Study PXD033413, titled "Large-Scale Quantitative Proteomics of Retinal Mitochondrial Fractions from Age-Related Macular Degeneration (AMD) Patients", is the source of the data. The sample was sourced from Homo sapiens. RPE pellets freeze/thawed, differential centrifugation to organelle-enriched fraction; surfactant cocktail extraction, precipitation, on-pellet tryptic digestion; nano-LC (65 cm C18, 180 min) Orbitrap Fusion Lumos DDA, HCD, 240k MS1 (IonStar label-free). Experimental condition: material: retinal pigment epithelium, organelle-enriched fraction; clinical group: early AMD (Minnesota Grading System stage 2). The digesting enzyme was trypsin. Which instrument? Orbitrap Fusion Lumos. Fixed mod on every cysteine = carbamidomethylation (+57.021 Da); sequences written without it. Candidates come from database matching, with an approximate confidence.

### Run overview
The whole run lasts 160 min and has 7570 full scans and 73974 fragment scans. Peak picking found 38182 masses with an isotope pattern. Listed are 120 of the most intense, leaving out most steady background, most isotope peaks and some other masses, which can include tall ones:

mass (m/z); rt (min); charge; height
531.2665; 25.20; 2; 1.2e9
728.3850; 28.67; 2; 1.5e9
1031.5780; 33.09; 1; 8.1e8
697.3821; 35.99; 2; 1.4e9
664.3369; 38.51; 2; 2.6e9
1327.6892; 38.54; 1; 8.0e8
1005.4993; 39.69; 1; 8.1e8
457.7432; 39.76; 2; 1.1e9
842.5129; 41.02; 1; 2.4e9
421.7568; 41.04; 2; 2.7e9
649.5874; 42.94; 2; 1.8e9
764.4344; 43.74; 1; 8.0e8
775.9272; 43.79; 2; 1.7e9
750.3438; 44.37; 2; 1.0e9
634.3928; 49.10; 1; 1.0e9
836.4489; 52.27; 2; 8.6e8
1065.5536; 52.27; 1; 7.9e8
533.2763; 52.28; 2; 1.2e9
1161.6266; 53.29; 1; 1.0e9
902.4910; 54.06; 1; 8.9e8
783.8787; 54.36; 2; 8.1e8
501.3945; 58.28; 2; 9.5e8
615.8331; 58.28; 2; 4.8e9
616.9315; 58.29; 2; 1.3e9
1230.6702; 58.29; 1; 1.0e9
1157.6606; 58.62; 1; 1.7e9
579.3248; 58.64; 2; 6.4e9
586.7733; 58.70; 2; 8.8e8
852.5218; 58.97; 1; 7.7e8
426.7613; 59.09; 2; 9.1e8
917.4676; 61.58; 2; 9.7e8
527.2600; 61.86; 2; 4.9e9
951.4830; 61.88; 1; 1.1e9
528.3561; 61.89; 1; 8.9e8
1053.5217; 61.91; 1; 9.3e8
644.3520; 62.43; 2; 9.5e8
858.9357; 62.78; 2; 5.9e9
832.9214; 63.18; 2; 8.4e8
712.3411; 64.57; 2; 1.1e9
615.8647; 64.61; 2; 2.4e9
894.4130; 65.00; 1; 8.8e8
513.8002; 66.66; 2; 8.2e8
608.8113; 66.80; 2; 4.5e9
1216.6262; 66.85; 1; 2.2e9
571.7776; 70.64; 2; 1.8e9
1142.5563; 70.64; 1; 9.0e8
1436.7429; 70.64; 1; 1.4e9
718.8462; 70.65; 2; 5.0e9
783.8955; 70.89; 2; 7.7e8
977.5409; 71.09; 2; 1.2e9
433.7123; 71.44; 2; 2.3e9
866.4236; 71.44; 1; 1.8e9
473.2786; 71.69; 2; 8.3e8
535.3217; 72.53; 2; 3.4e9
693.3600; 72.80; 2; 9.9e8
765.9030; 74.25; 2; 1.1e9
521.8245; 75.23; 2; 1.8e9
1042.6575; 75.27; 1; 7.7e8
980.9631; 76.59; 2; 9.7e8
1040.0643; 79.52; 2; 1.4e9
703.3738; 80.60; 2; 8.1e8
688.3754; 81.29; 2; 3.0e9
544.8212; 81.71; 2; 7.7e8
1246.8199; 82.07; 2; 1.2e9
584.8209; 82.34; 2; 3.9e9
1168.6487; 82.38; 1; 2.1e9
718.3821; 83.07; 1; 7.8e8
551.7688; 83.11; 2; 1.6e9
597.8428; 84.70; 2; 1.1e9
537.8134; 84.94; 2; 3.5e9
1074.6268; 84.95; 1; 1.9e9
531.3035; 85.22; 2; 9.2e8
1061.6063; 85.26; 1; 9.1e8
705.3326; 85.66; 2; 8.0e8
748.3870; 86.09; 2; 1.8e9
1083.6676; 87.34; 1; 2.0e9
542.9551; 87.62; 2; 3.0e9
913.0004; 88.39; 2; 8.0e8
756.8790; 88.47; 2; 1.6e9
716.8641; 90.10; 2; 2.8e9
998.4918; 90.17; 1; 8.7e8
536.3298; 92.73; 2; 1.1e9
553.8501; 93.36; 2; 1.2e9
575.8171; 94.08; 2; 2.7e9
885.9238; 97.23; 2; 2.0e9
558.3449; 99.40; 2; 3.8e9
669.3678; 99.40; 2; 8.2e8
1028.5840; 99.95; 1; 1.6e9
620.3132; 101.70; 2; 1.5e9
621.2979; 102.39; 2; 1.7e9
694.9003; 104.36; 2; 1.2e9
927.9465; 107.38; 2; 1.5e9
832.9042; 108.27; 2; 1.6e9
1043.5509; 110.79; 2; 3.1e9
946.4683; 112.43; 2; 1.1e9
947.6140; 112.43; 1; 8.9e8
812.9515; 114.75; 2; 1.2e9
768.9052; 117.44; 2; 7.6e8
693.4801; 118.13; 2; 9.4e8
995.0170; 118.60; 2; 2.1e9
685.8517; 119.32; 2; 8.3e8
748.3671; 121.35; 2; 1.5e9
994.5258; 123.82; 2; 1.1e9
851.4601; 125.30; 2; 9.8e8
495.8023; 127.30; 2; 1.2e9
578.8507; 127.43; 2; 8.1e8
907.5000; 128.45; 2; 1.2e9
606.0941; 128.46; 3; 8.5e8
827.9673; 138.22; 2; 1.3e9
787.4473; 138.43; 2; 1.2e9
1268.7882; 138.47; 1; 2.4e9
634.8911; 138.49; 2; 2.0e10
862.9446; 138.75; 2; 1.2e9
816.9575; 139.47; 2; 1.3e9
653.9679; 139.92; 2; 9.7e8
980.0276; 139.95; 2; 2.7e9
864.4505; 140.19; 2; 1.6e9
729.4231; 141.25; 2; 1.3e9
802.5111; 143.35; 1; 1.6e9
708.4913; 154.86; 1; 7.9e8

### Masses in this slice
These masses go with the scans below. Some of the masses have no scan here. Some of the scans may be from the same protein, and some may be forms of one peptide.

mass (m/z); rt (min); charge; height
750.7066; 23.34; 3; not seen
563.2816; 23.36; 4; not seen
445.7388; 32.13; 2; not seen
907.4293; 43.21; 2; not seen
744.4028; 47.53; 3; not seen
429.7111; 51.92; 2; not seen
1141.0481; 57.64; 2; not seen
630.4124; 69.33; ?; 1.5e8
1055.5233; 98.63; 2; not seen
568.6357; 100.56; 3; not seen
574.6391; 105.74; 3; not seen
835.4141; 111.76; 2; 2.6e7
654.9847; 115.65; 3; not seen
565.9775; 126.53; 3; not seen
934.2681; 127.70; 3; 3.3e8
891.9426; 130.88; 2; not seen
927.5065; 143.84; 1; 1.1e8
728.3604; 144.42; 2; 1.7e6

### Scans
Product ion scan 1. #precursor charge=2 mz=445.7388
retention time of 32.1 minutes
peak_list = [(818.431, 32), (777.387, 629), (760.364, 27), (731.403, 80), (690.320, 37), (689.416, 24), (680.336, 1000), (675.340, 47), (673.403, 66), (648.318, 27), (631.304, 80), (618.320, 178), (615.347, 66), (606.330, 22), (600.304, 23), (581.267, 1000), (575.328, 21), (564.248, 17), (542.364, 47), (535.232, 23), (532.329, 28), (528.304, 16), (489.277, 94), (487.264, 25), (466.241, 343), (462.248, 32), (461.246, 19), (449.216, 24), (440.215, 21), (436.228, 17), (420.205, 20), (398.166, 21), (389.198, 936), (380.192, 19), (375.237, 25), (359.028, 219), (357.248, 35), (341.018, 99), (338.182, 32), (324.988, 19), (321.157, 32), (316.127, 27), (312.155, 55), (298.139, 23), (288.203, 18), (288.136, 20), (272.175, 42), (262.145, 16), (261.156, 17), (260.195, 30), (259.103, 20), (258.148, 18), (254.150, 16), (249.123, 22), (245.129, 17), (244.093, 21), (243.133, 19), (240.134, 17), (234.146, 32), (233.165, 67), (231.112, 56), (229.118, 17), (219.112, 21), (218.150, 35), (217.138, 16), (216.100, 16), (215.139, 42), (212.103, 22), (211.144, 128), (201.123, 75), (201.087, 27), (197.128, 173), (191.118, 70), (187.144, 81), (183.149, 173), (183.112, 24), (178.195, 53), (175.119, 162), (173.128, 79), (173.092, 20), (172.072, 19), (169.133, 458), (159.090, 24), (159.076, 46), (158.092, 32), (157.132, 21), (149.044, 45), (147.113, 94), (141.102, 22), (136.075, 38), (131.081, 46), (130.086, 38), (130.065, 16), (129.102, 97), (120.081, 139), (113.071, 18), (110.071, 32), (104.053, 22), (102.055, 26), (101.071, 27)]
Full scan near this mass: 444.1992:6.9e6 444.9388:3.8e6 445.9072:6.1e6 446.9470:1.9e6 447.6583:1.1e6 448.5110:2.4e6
Fragment ions: 581.267 (y4), 680.336 (y5), 389.198 (y6^2), 777.387 (y6), 169.133 (internal PV-CO), 466.241 (y3), 183.149 (a2), 197.128 (internal PV), 175.119 (y1), 211.144 (b2), 312.155 (internal PVD), 136.075 (imm. Y), 321.157 (y2-NH3), 338.182 (y2), 158.092 (y1-NH3), 101.071 (imm. Q), 760.364 (y6-NH3), 449.216 (y3-NH3), 440.215 (internal PVDQ), 244.093 (internal DQ), 380.192 (y6-H2O^2), 216.100 (internal DQ-CO)
Call: LPVDQYR (prob. 99%)
Probably mixed in: ASLENSLR (2+), giving 159.076 (b2), 288.203 (y2), 375.237 (y3), 489.277 (y4), 618.320 (y5), 731.403 (y6), 818.431 (y7)

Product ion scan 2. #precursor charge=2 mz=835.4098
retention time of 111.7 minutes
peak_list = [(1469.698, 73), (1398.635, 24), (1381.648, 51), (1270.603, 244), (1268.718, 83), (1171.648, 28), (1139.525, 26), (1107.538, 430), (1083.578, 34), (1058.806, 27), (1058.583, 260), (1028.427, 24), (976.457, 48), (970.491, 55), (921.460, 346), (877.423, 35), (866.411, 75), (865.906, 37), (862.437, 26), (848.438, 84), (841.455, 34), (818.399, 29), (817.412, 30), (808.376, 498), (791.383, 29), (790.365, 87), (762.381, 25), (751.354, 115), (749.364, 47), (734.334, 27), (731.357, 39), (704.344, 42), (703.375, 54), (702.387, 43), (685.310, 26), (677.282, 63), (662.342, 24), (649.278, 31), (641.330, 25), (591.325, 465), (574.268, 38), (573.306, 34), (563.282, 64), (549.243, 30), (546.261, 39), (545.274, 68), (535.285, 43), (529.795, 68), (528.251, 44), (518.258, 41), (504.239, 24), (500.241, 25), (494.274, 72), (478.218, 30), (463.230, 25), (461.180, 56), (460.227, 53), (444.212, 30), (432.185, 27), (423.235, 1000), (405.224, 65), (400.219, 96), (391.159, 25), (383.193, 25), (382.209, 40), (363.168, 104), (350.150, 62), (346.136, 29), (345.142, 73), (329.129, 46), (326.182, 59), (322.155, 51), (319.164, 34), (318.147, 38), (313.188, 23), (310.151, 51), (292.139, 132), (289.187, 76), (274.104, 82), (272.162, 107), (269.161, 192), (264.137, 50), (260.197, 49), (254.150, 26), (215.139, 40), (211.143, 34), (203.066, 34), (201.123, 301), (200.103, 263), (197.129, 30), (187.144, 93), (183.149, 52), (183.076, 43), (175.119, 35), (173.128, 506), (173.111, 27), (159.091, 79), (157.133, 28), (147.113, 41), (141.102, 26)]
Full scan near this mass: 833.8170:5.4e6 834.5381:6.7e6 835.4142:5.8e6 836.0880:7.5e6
Fragment ions: 423.235 (y4), 173.128 (a2), 808.376 (y8), 591.325 (y6), 1107.538 (y10), 921.460 (y9), 201.123 (b2), 200.103 (internal AQ), 1270.603 (y11), 269.161 (y2), 292.139 (internal PGH), 751.354 (y7), 272.162 (b3), 363.168 (internal AQY), 400.219 (b4), 159.091 (imm. W), 1469.698 (y13), 494.274 (y5), 545.274 (b5-H2O), 405.224 (y4-H2O), 563.282 (b5), 350.150 (internal YW), 326.182 (y3), 460.227 (internal PAPGH), 322.155 (internal YW-CO), 749.364 (b6), 329.129 (internal CPA), 535.285 (a5), 382.209 (b4-H2O), 546.261 (b5-NH3), 731.357 (b6-H2O), 549.243 (internal AQYW), 254.150 (b3-H2O), 463.230 (internal YWL), 383.193 (b4-NH3), 313.188 (internal IAQ)
Call: SIAQYWLGCPAPGHL (prob. 99%)

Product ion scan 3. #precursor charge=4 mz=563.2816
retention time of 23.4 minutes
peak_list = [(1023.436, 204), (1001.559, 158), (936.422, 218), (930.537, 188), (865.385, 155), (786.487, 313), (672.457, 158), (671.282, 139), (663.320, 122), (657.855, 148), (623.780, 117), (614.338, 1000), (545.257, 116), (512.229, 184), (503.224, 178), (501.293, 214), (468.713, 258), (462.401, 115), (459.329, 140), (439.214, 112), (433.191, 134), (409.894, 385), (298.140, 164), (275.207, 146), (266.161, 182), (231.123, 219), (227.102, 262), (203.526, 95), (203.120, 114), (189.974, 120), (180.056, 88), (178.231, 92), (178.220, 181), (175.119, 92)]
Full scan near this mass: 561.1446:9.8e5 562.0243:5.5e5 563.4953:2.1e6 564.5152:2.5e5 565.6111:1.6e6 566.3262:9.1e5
Fragment ions: 614.338 (y14^2), 409.894 (y14^3), 786.487 (y9), 227.102 (internal PE), 468.713 (b10^2), 936.422 (b10), 501.293 (y12^2), 1023.436 (b11), 930.537 (y11), 512.229 (b11^2), 266.161 (b2), 503.224 (b11-H2O^2), 298.140 (internal PEA), 865.385 (b9), 657.855 (y15^2), 275.207 (y2), 459.329 (y4), 433.191 (b9^2), 663.320 (b7)
Call: KHPGGGESDASPEAGSGGGGVALKK (prob. 90%)

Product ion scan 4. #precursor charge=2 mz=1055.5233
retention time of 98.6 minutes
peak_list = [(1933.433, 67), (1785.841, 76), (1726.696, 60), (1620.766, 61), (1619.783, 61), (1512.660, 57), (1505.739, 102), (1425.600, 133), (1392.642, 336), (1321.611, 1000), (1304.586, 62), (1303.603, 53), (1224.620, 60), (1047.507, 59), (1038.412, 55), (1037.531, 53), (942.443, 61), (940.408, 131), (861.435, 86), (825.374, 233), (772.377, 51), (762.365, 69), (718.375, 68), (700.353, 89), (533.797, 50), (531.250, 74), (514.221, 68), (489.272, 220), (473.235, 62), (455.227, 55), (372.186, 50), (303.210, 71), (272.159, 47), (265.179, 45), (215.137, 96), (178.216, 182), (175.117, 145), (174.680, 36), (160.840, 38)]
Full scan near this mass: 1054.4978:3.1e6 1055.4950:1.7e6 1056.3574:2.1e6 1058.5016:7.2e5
Fragment ions: 1321.611 (y12), 489.272 (y4), 175.117 (y1), 1505.739 (y14), 215.137 (a2), 700.353 (b6-H2O), 861.435 (y8), 303.210 (y2), 762.365 (y7), 718.375 (b6), 473.235 (b4-H2O), 1304.586 (y12-NH3), 1619.783 (y15), 1303.603 (y12-H2O), 772.377 (b7-NH3), 372.186 (b3-H2O)
Call: EIFTNLAPFSEVSADGEKR (prob. 90%)

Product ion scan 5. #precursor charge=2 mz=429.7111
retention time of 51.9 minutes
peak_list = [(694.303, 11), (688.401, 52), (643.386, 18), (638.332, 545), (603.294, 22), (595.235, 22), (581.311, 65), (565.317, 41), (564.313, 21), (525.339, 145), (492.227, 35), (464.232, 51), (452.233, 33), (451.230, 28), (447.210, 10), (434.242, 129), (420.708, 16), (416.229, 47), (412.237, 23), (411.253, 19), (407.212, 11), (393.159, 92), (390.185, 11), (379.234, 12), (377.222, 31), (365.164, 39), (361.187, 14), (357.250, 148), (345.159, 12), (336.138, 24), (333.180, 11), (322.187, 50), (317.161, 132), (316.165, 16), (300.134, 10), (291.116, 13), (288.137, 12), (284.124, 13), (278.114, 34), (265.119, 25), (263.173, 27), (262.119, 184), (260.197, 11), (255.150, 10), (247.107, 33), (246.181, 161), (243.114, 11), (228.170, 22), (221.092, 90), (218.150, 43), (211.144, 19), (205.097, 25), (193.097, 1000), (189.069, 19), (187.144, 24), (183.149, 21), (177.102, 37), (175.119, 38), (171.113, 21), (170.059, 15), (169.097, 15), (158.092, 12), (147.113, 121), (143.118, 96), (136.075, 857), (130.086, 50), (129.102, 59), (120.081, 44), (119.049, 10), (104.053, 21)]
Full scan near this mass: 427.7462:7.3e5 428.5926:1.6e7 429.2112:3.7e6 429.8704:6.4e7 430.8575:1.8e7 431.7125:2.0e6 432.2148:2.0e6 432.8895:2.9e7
Fragment ions: 193.097 (a2), 136.075 (imm. Y), 638.332 (y6), 262.119 (internal GFG), 246.181 (y2), 434.242 (y4), 147.113 (y1), 393.159 (internal GFGM), 221.092 (b2), 581.311 (y5), 129.102 (y1-H2O), 130.086 (y1-NH3), 416.229 (y4-H2O), 120.081 (imm. F), 177.102 (internal GF-CO), 278.114 (b3), 377.222 (y3), 205.097 (internal GF), 336.138 (internal FGM), 228.170 (y2-H2O), 595.235 (b6-H2O), 104.053 (imm. M), 189.069 (internal GM), 420.708 (precursor-H2O^2), 288.137 (internal GMV), 694.303 (b7-H2O)
Call: GYGFGMVK (prob. 99%)

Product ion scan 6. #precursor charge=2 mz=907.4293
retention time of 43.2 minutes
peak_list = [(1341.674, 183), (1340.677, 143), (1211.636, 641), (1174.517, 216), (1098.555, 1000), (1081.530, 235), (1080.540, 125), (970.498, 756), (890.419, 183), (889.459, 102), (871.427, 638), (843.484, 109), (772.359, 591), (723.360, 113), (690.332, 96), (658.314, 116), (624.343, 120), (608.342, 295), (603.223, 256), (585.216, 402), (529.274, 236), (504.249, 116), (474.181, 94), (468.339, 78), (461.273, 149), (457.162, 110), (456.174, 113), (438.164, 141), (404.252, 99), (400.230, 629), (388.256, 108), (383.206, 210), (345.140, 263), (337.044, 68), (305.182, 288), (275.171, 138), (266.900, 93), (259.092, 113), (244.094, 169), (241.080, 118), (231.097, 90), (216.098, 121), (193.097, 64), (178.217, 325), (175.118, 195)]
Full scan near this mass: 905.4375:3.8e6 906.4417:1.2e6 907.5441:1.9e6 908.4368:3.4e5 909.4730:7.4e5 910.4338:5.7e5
Fragment ions: 1098.555 (y9), 970.498 (y8), 1211.636 (y10), 871.427 (y7), 400.230 (y3), 772.359 (y6), 585.216 (b5-H2O), 345.140 (internal ETN), 603.223 (b5), 529.274 (y4), 1081.530 (y9-NH3), 383.206 (y3-NH3), 175.118 (y1), 1341.674 (y11 isotope), 244.094 (internal NE), 1340.677 (y11), 1080.540 (y9-H2O), 216.098 (internal TN), 241.080 (b2-H2O), 658.314 (y5), 456.174 (b4-H2O), 259.092 (b2), 457.162 (b4-NH3), 474.181 (b4), 231.097 (a2)
Call: EETNEIQVVNEEPQR (prob. 99%)

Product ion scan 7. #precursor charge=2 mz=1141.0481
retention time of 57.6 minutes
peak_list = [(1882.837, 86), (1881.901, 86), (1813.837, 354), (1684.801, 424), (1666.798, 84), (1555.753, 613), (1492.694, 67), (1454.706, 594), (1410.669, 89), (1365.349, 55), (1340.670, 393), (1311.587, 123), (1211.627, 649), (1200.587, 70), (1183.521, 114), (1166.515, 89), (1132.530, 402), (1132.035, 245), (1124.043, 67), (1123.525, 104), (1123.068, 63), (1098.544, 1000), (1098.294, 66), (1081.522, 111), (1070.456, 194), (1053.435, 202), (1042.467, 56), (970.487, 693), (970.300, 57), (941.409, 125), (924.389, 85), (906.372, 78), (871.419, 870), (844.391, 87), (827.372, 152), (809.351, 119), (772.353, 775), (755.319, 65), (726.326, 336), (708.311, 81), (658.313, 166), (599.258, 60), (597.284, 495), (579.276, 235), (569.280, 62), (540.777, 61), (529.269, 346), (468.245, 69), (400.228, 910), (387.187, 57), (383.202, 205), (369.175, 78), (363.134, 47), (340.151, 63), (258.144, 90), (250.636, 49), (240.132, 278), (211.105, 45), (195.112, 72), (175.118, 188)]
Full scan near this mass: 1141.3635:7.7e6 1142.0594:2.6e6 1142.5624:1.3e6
Relative to scan 6, this peptide measures about 467.24 Da heavier. Shared peaks include scan 6's y4, y5, y6, y7, y8, y9, y10 and y11. Shifted by that mass: scan 6's b2 to 726.326 (b6 here), b4 to 941.409 (b8 here), b5 to 1070.456 (b9 here).
Fragment ions: 1098.544 (y9), 400.228 (y3), 871.419 (y7), 772.353 (y6), 970.487 (y8), 1211.627 (y10), 1555.753 (y13), 1454.706 (y12), 597.284 (b5), 1684.801 (y14), 1132.530 (precursor-NH3^2), 1340.670 (y11), 1813.837 (y15), 529.269 (y4), 726.326 (b6), 240.132 (internal EK-H2O), 1132.035 (precursor-H2O^2), 579.276 (b5-H2O), 383.202 (y3-NH3), 1053.435 (b9-NH3), 1070.456 (b9), 175.118 (y1), 658.313 (y5), 827.372 (b7), 941.409 (b8), 1311.587 (b11), 1081.522 (y9-NH3), 258.144 (internal EK), 1410.669 (b12), 1166.515 (b10-NH3), 924.389 (b8-NH3), 1666.798 (y14-H2O), 708.311 (b6-H2O), 369.175 (internal EKE-H2O), 468.245 (b4), 1492.694 (b13-NH3), 755.319 (y6-NH3), 340.151 (b3), 540.777 (y9-H2O^2), 387.187 (internal EKE), 1042.467 (a9), 211.105 (b2)
Call: [-17.0265]-QVEKEETNEIQVVNEEPQR (prob. 99%)

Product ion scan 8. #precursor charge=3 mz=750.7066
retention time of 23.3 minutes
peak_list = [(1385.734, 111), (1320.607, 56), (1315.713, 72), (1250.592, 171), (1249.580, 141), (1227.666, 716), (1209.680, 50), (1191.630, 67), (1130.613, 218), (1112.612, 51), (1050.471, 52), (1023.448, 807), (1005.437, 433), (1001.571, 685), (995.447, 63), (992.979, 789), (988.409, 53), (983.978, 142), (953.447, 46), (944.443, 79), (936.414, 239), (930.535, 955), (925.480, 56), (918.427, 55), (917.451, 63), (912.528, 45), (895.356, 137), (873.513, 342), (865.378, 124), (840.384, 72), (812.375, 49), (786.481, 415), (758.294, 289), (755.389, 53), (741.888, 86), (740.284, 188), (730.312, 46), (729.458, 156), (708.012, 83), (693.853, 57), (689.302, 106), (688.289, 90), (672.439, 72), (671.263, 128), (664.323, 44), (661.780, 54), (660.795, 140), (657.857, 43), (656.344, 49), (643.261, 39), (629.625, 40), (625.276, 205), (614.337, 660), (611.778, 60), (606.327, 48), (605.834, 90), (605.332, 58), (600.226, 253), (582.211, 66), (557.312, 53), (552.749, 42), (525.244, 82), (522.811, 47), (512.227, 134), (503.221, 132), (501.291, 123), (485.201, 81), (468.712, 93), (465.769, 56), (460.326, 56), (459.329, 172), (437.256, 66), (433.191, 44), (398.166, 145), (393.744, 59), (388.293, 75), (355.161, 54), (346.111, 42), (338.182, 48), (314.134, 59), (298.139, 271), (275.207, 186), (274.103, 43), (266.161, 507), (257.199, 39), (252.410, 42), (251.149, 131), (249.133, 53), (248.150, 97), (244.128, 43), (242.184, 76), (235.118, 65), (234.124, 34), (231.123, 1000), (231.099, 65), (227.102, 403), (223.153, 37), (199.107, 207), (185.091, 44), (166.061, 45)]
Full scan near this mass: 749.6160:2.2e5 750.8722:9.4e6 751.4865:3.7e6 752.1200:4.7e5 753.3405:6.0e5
Same neutral mass as scan 3, at another charge and at about the same time. Shared peaks include scan 3's b11^2, y2, y4, y9, y11, y12^2, y14^2 and y15^2.
Fragment ions: 930.535 (y11), 1023.448 (b11), 992.979 (y23^2), 1227.666 (y14), 1001.571 (y12), 614.337 (y14^2), 266.161 (b2), 1005.437 (b11-H2O), 786.481 (y9), 227.102 (internal PE), 873.513 (y10), 298.139 (internal PEA), 936.414 (b10), 1130.613 (y13), 199.107 (internal PE-CO), 625.276 (b13^2), 275.207 (y2), 459.329 (y4), 729.458 (y8), 398.166 (internal PGGGE), 983.978 (y23-H2O^2), 660.795 (b14^2), 512.227 (b11^2), 503.221 (b11-H2O^2), 865.378 (b9), 501.291 (y12^2), 1385.734 (y16), 689.302 (b15^2), 248.150 (b2-H2O), 468.712 (b10^2), 708.012 (y24^3), 485.201 (internal PGGGES), 242.184 (internal LK), 388.293 (y3), 672.439 (y7), 437.256 (y10^2), 235.118 (internal HP), 995.447 (a11), 314.134 (internal SPE), 393.744 (y9^2), 605.332 (y14-H2O^2), 465.769 (y11^2), 355.161 (internal PEAG), 249.133 (b2-NH3), 1112.612 (y13-H2O), 912.528 (y11-H2O), 185.091 (internal SP), 433.191 (b9^2), 657.857 (y15^2), 274.103 (internal GES), 257.199 (y2-H2O)
Call: KHPGGGESDASPEAGSGGGGVALKK (prob. 99%)

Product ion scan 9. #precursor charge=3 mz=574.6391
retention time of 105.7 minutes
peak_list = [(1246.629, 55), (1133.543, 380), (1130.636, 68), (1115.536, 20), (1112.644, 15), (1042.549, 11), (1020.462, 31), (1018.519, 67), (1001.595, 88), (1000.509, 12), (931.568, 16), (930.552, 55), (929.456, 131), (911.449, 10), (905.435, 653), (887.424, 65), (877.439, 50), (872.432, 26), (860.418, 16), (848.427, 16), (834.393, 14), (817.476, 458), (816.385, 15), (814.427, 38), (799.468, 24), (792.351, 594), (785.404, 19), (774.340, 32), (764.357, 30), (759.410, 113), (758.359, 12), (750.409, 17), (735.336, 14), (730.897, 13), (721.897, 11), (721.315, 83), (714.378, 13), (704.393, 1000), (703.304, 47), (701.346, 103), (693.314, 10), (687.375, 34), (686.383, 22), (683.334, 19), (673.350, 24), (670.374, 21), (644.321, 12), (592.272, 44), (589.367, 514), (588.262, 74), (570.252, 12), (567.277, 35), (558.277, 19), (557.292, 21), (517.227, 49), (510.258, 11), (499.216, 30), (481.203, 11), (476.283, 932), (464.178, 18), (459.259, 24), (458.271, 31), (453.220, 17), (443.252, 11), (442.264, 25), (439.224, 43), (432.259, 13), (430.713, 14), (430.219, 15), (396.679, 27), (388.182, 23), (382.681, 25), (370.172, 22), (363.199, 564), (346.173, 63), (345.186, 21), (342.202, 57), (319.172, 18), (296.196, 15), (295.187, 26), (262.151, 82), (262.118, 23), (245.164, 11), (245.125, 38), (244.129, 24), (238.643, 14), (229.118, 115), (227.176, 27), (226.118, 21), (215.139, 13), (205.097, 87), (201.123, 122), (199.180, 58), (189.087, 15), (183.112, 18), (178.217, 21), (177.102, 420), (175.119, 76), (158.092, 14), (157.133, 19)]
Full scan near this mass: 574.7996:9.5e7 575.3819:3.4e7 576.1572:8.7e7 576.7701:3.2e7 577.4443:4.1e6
Fragment ions: 704.393 (y6), 476.283 (y4), 905.435 (b9), 792.351 (b8), 363.199 (y3), 589.367 (y5), 817.476 (y7), 177.102 (a2), 1133.543 (b11), 201.123 (internal LD-CO), 229.118 (internal LD), 759.410 (y14^2), 1001.595 (y9), 205.097 (b2), 721.315 (b7), 262.151 (y2), 175.119 (y1), 1130.636 (y10), 1018.519 (b10), 887.424 (b9-H2O), 346.173 (y3-NH3), 199.180 (internal IL-CO), 342.202 (internal ILD), 930.552 (y8), 1246.629 (b12), 877.439 (a9), 703.304 (b7-H2O), 592.272 (b6), 245.125 (y2-NH3), 567.277 (b11^2), 774.340 (b8-H2O), 458.271 (y4-H2O), 764.357 (a8), 227.176 (internal IL), 396.679 (b8^2), 295.187 (y5^2), 442.264 (internal KEAI), 244.129 (internal DK), 459.259 (y4-NH3), 799.468 (y7-H2O), 388.182 (internal GSDK), 262.118 (b3), 686.383 (y6-H2O), 345.186 (y3-H2O), 1115.536 (b11-H2O), 558.277 (b11-H2O^2), 464.178 (b5), 750.409 (y14-H2O^2), 453.220 (b9^2), 189.087 (internal TS), 158.092 (y1-NH3), 238.643 (y4^2), 215.139 (internal IT), 1000.509 (b10-H2O), 721.897 (y13-H2O^2), 443.252 (internal DIIT), 693.314 (a7)
Call: GFGSDKEAILDIITSR (prob. 99%)

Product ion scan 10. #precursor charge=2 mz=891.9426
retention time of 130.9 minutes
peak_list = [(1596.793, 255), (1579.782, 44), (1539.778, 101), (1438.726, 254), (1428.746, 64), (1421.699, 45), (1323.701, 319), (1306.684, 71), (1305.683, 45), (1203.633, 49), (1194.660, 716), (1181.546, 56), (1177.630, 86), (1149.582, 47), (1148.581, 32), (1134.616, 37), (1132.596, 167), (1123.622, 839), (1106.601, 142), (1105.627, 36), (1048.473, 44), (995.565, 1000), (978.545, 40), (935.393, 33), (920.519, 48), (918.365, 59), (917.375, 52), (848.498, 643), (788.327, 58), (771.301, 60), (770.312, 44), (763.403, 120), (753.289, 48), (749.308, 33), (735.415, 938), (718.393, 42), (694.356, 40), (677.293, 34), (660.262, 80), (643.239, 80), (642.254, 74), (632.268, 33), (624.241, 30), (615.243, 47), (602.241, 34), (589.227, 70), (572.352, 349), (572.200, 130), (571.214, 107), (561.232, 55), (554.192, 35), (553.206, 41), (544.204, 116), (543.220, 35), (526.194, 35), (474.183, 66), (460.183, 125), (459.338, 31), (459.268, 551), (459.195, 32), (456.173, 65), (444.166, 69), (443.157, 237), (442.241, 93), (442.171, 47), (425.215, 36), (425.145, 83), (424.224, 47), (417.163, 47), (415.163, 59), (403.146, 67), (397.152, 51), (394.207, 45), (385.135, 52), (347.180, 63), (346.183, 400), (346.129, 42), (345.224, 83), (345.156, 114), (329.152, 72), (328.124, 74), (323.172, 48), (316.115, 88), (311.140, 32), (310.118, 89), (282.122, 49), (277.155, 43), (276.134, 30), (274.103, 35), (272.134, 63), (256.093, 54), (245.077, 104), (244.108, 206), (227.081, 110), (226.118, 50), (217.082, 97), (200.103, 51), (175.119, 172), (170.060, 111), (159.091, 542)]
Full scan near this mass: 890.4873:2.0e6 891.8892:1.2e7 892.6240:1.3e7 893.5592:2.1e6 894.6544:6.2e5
Fragment ions: 995.565 (y8), 735.415 (y6), 1123.622 (y9), 1194.660 (y10), 848.498 (y7), 459.268 (y4), 159.091 (imm. W), 346.183 (y3), 572.352 (y5), 1323.701 (y11), 1596.793 (y14), 1438.726 (y12), 244.108 (b2), 175.119 (y1), 1106.601 (y9-NH3), 460.183 (b4), 345.156 (b3), 571.214 (b5-H2O), 245.077 (internal DE), 1539.778 (y13), 217.082 (internal TD), 442.241 (y4-NH3), 316.115 (internal DEA), 1177.630 (y10-NH3), 660.262 (b6), 642.254 (b6-H2O), 329.152 (y3-NH3), 1306.684 (y11-NH3), 589.227 (b5), 403.146 (internal GTDE), 272.134 (y2-NH3), 771.301 (b7-NH3), 918.365 (b8-NH3), 788.327 (b7), 561.232 (a5), 256.093 (internal GTD-H2O), 917.375 (b8-H2O), 200.103 (internal AQ), 424.224 (internal FIY), 417.163 (internal TDEA), 442.171 (b4-H2O), 1305.683 (y11-H2O), 1421.699 (y12-NH3), 1579.782 (y14-NH3), 770.312 (b7-H2O), 1048.473 (b9), 277.155 (internal IY), 718.393 (y6-NH3), 978.545 (y8-NH3), 274.103 (internal GTD), 632.268 (a6), 935.393 (b8), 276.134 (internal QF)
Call: WGTDEAQFIYILGNR (prob. 99%)

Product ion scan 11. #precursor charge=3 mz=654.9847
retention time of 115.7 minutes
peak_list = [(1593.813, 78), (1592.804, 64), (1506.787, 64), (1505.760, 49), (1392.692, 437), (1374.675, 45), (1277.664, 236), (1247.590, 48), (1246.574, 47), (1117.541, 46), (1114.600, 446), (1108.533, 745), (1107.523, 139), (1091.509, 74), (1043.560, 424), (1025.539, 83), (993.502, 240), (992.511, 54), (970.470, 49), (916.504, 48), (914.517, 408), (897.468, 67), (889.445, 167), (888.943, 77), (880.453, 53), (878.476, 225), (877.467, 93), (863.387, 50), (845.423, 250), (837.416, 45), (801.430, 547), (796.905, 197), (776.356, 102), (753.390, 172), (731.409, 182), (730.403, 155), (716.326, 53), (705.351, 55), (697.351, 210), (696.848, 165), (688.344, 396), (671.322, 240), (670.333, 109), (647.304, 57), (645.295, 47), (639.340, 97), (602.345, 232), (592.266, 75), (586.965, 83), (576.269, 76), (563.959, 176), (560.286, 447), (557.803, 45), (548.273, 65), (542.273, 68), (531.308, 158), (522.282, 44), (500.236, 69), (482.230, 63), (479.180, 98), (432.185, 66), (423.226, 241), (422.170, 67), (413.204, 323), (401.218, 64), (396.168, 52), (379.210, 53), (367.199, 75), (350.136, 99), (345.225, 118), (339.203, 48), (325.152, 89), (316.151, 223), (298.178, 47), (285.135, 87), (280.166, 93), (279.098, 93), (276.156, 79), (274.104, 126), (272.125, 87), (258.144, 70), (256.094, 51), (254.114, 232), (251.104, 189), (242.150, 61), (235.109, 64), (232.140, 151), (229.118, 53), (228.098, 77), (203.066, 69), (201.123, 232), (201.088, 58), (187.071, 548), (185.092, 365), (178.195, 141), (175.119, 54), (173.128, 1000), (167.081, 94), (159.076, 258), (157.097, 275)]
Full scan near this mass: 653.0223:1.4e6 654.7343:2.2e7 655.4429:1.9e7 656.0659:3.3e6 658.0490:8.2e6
Fragment ions: 187.071 (b2), 801.430 (y6), 560.286 (y4), 1114.600 (y9), 1392.692 (y11), 1043.560 (y8), 914.517 (y7), 688.344 (y5), 185.092 (internal SP), 413.204 (internal PSID), 157.097 (internal SP-CO), 159.076 (a2), 845.423 (y14^2), 423.226 (y3), 671.322 (y5-NH3), 1277.664 (y10), 254.114 (internal SPS-H2O), 697.351 (y11^2 isotope), 796.905 (y13^2), 251.104 (internal DY-CO), 563.959 (y14^3), 753.390 (y12^2), 696.848 (y11^2), 274.104 (b3), 670.333 (y5-H2O), 350.136 (internal DYA), 479.180 (internal DYAE), 639.340 (y10^2), 167.081 (internal SP-H2O), 279.098 (internal DY), 280.166 (internal PSI-H2O), 285.135 (internal HF), 272.125 (internal SPS), 1025.539 (y8-H2O), 276.156 (y2), 1593.813 (y13 isotope), 888.943 (y15^2), 576.269 (internal PSIDY), 258.144 (y2-H2O), 203.066 (internal DS), 542.273 (y4-H2O), 235.109 (internal YA), 401.218 (y6^2), 1592.804 (y13), 242.150 (internal LQ), 201.088 (internal AE), 647.304 (internal PSIDYA), 379.210 (internal LQH), 229.118 (internal ID), 256.094 (b3-H2O), 1505.760 (y12), 298.178 (internal PSI), 557.803 (y9^2), 1374.675 (y11-H2O), 522.282 (y8^2)
Call: ADSPSIDYAELLQHFEK (prob. 99%)
Probably mixed in: SLDDFQAWLGR (2+), giving 175.119 (y1), 201.123 (b2), 232.140 (y2), 316.151 (b3), 345.225 (y3), 531.308 (y4), 602.345 (y5), 730.403 (y6), 877.467 (y7), 1107.523 (y9)

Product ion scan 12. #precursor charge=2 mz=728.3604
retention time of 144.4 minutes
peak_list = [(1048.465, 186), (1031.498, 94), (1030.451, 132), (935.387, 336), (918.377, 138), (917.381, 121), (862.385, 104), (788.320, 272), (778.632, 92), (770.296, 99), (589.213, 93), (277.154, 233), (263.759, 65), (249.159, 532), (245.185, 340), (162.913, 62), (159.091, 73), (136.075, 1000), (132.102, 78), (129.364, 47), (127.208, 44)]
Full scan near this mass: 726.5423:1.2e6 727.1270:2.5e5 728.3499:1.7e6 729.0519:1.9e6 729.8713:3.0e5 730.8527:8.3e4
Against scan 10, this peptide measures about 327.16 Da lighter. Shared peaks include scan 10's b7, b8 and b9. Shifted by that mass: that scan's y4 to 132.102 (y1 here), y5 to 245.185 (y2 here).
Fragment ions: 136.075 (imm. Y), 249.159 (internal IY-CO), 245.185 (y2), 935.387 (b8), 788.320 (b7), 277.154 (internal IY), 1048.465 (b9), 918.377 (b8-H2O isotope), 1030.451 (b9-H2O), 917.381 (b8-H2O), 132.102 (y1), 159.091 (imm. W)
Call: WGTDEAQFIYIL (prob. 90%)

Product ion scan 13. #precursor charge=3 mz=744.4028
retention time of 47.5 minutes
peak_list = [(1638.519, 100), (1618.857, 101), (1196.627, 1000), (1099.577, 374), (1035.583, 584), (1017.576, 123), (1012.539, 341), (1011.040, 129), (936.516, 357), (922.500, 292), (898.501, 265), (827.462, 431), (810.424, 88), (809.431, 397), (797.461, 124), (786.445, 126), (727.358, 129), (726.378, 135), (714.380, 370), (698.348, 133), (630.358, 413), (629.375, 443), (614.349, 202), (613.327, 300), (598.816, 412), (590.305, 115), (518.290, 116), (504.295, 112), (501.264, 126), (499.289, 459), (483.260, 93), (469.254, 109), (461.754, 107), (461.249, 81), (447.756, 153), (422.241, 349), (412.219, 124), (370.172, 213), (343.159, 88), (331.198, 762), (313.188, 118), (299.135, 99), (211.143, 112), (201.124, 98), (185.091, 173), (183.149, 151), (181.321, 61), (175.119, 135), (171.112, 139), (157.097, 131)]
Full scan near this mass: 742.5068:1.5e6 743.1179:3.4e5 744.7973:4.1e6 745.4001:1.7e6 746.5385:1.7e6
Fragment ions: 1196.627 (y12), 331.198 (y3), 1035.583 (b11), 499.289 (y5), 827.462 (y8), 598.816 (y12^2), 809.431 (y17^2), 1099.577 (y11), 714.380 (y7), 936.516 (b10), 422.241 (internal PPGAV), 1012.539 (y10), 613.327 (y6), 898.501 (y9), 370.172 (internal PSNA), 614.349 (b6), 185.091 (internal PS), 183.149 (a2), 171.112 (internal AV), 157.097 (y3-H2O^2), 1011.040 (y21^2), 501.264 (internal PTSSK), 1017.576 (b11-H2O), 313.188 (y3-H2O), 518.290 (b11^2), 590.305 (y12-NH3^2), 211.143 (b2), 1618.857 (b17), 299.135 (internal PSN), 483.260 (internal PSNAL), 810.424 (y8-NH3)
Call: LPTSSKPPGAVPSNALTNPAPSK (prob. 99%)

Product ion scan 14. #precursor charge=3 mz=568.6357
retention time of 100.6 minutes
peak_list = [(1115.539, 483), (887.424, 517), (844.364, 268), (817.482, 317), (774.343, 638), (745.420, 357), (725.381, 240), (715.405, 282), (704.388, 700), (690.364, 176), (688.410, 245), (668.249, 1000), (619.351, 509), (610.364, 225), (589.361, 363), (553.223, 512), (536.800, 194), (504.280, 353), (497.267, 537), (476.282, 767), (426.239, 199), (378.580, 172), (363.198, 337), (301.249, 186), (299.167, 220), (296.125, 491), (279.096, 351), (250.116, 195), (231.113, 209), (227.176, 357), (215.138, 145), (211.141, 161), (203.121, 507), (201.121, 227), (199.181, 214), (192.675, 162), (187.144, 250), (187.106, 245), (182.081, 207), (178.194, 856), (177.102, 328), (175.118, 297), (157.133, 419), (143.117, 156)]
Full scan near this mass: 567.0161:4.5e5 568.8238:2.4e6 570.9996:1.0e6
Fragment ions: 476.282 (y4), 704.388 (y6), 774.343 (b8), 887.424 (b9), 1115.539 (b11), 589.361 (y5), 363.198 (y3), 177.102 (a2), 817.482 (y7), 175.118 (y1)
Call: GFGSD[-18.0106]KEAILDIITSR (prob. 25%); GFGS[-18.0106]DKEAILDIITSR (prob. 5%)
Positional isomers that this scan does not fully resolve.

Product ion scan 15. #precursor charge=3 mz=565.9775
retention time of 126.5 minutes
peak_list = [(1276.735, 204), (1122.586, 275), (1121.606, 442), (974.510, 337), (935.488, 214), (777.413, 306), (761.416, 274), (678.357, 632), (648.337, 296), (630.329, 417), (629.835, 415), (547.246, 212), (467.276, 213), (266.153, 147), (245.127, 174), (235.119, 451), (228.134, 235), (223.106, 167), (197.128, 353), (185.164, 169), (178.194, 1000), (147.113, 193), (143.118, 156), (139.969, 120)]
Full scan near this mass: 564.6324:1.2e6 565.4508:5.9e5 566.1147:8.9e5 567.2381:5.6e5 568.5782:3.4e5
Fragment ions: 678.357 (y12^2), 1121.606 (y10), 630.329 (y6-H2O), 629.835 (y11^2), 648.337 (y6), 761.416 (y7), 228.134 (b3), 147.113 (y1)
Call: GAVLPHFNVLFD[-18.0106]GLSK (prob. 30%); GAVLPHFNVLFDGLS[-18.0106]K (prob. 10%)
Positional isomers that this scan does not fully resolve.

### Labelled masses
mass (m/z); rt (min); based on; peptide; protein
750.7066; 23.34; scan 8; KHPGGGESDASPEAGSGGGGVALKK; SLC7A8
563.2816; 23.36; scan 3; KHPGGGESDASPEAGSGGGGVALKK; SLC7A8
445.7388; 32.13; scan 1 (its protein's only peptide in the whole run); LPVDQYR; TRIQK (rests on one peptide)
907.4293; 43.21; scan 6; EETNEIQVVNEEPQR; GOLM1
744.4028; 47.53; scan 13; LPTSSKPPGAVPSNALTNPAPSK; MAVS
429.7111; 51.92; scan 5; GYGFGMVK; VDAC3
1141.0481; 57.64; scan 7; [-17.0265]-QVEKEETNEIQVVNEEPQR; GOLM1
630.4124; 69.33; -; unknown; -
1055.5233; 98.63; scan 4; EIFTNLAPFSEVSADGEKR; DENND10 (or a close relative)
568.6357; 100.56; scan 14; GFGSD[-18.0106]KEAILDIITSR (only a guess); ANXA6, if the peptide is right
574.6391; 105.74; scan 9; GFGSDKEAILDIITSR; ANXA6
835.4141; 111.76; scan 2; SIAQYWLGCPAPGHL; VTN
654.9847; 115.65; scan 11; ADSPSIDYAELLQHFEK; VAC14
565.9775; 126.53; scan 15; GAVLPHFNVLFD[-18.0106]GLSK (only a guess); VAC14, if the peptide is right
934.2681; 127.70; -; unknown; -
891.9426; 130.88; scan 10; WGTDEAQFIYILGNR; ANXA6
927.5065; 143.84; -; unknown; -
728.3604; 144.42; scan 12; WGTDEAQFIYIL; ANXA6

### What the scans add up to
- Scans 6 and 7: 2 peptides of Golgi membrane protein 1 (GOLM1, Q8NBJ4). These scans cover residues 249-267 of its 401 residues.
- Scans 9, 10 and 12: 3 peptides of Annexin A6 (ANXA6, P08133). These scans cover residues 35-50 and 192-206 of its 673 residues. Scan 14 may belong here too.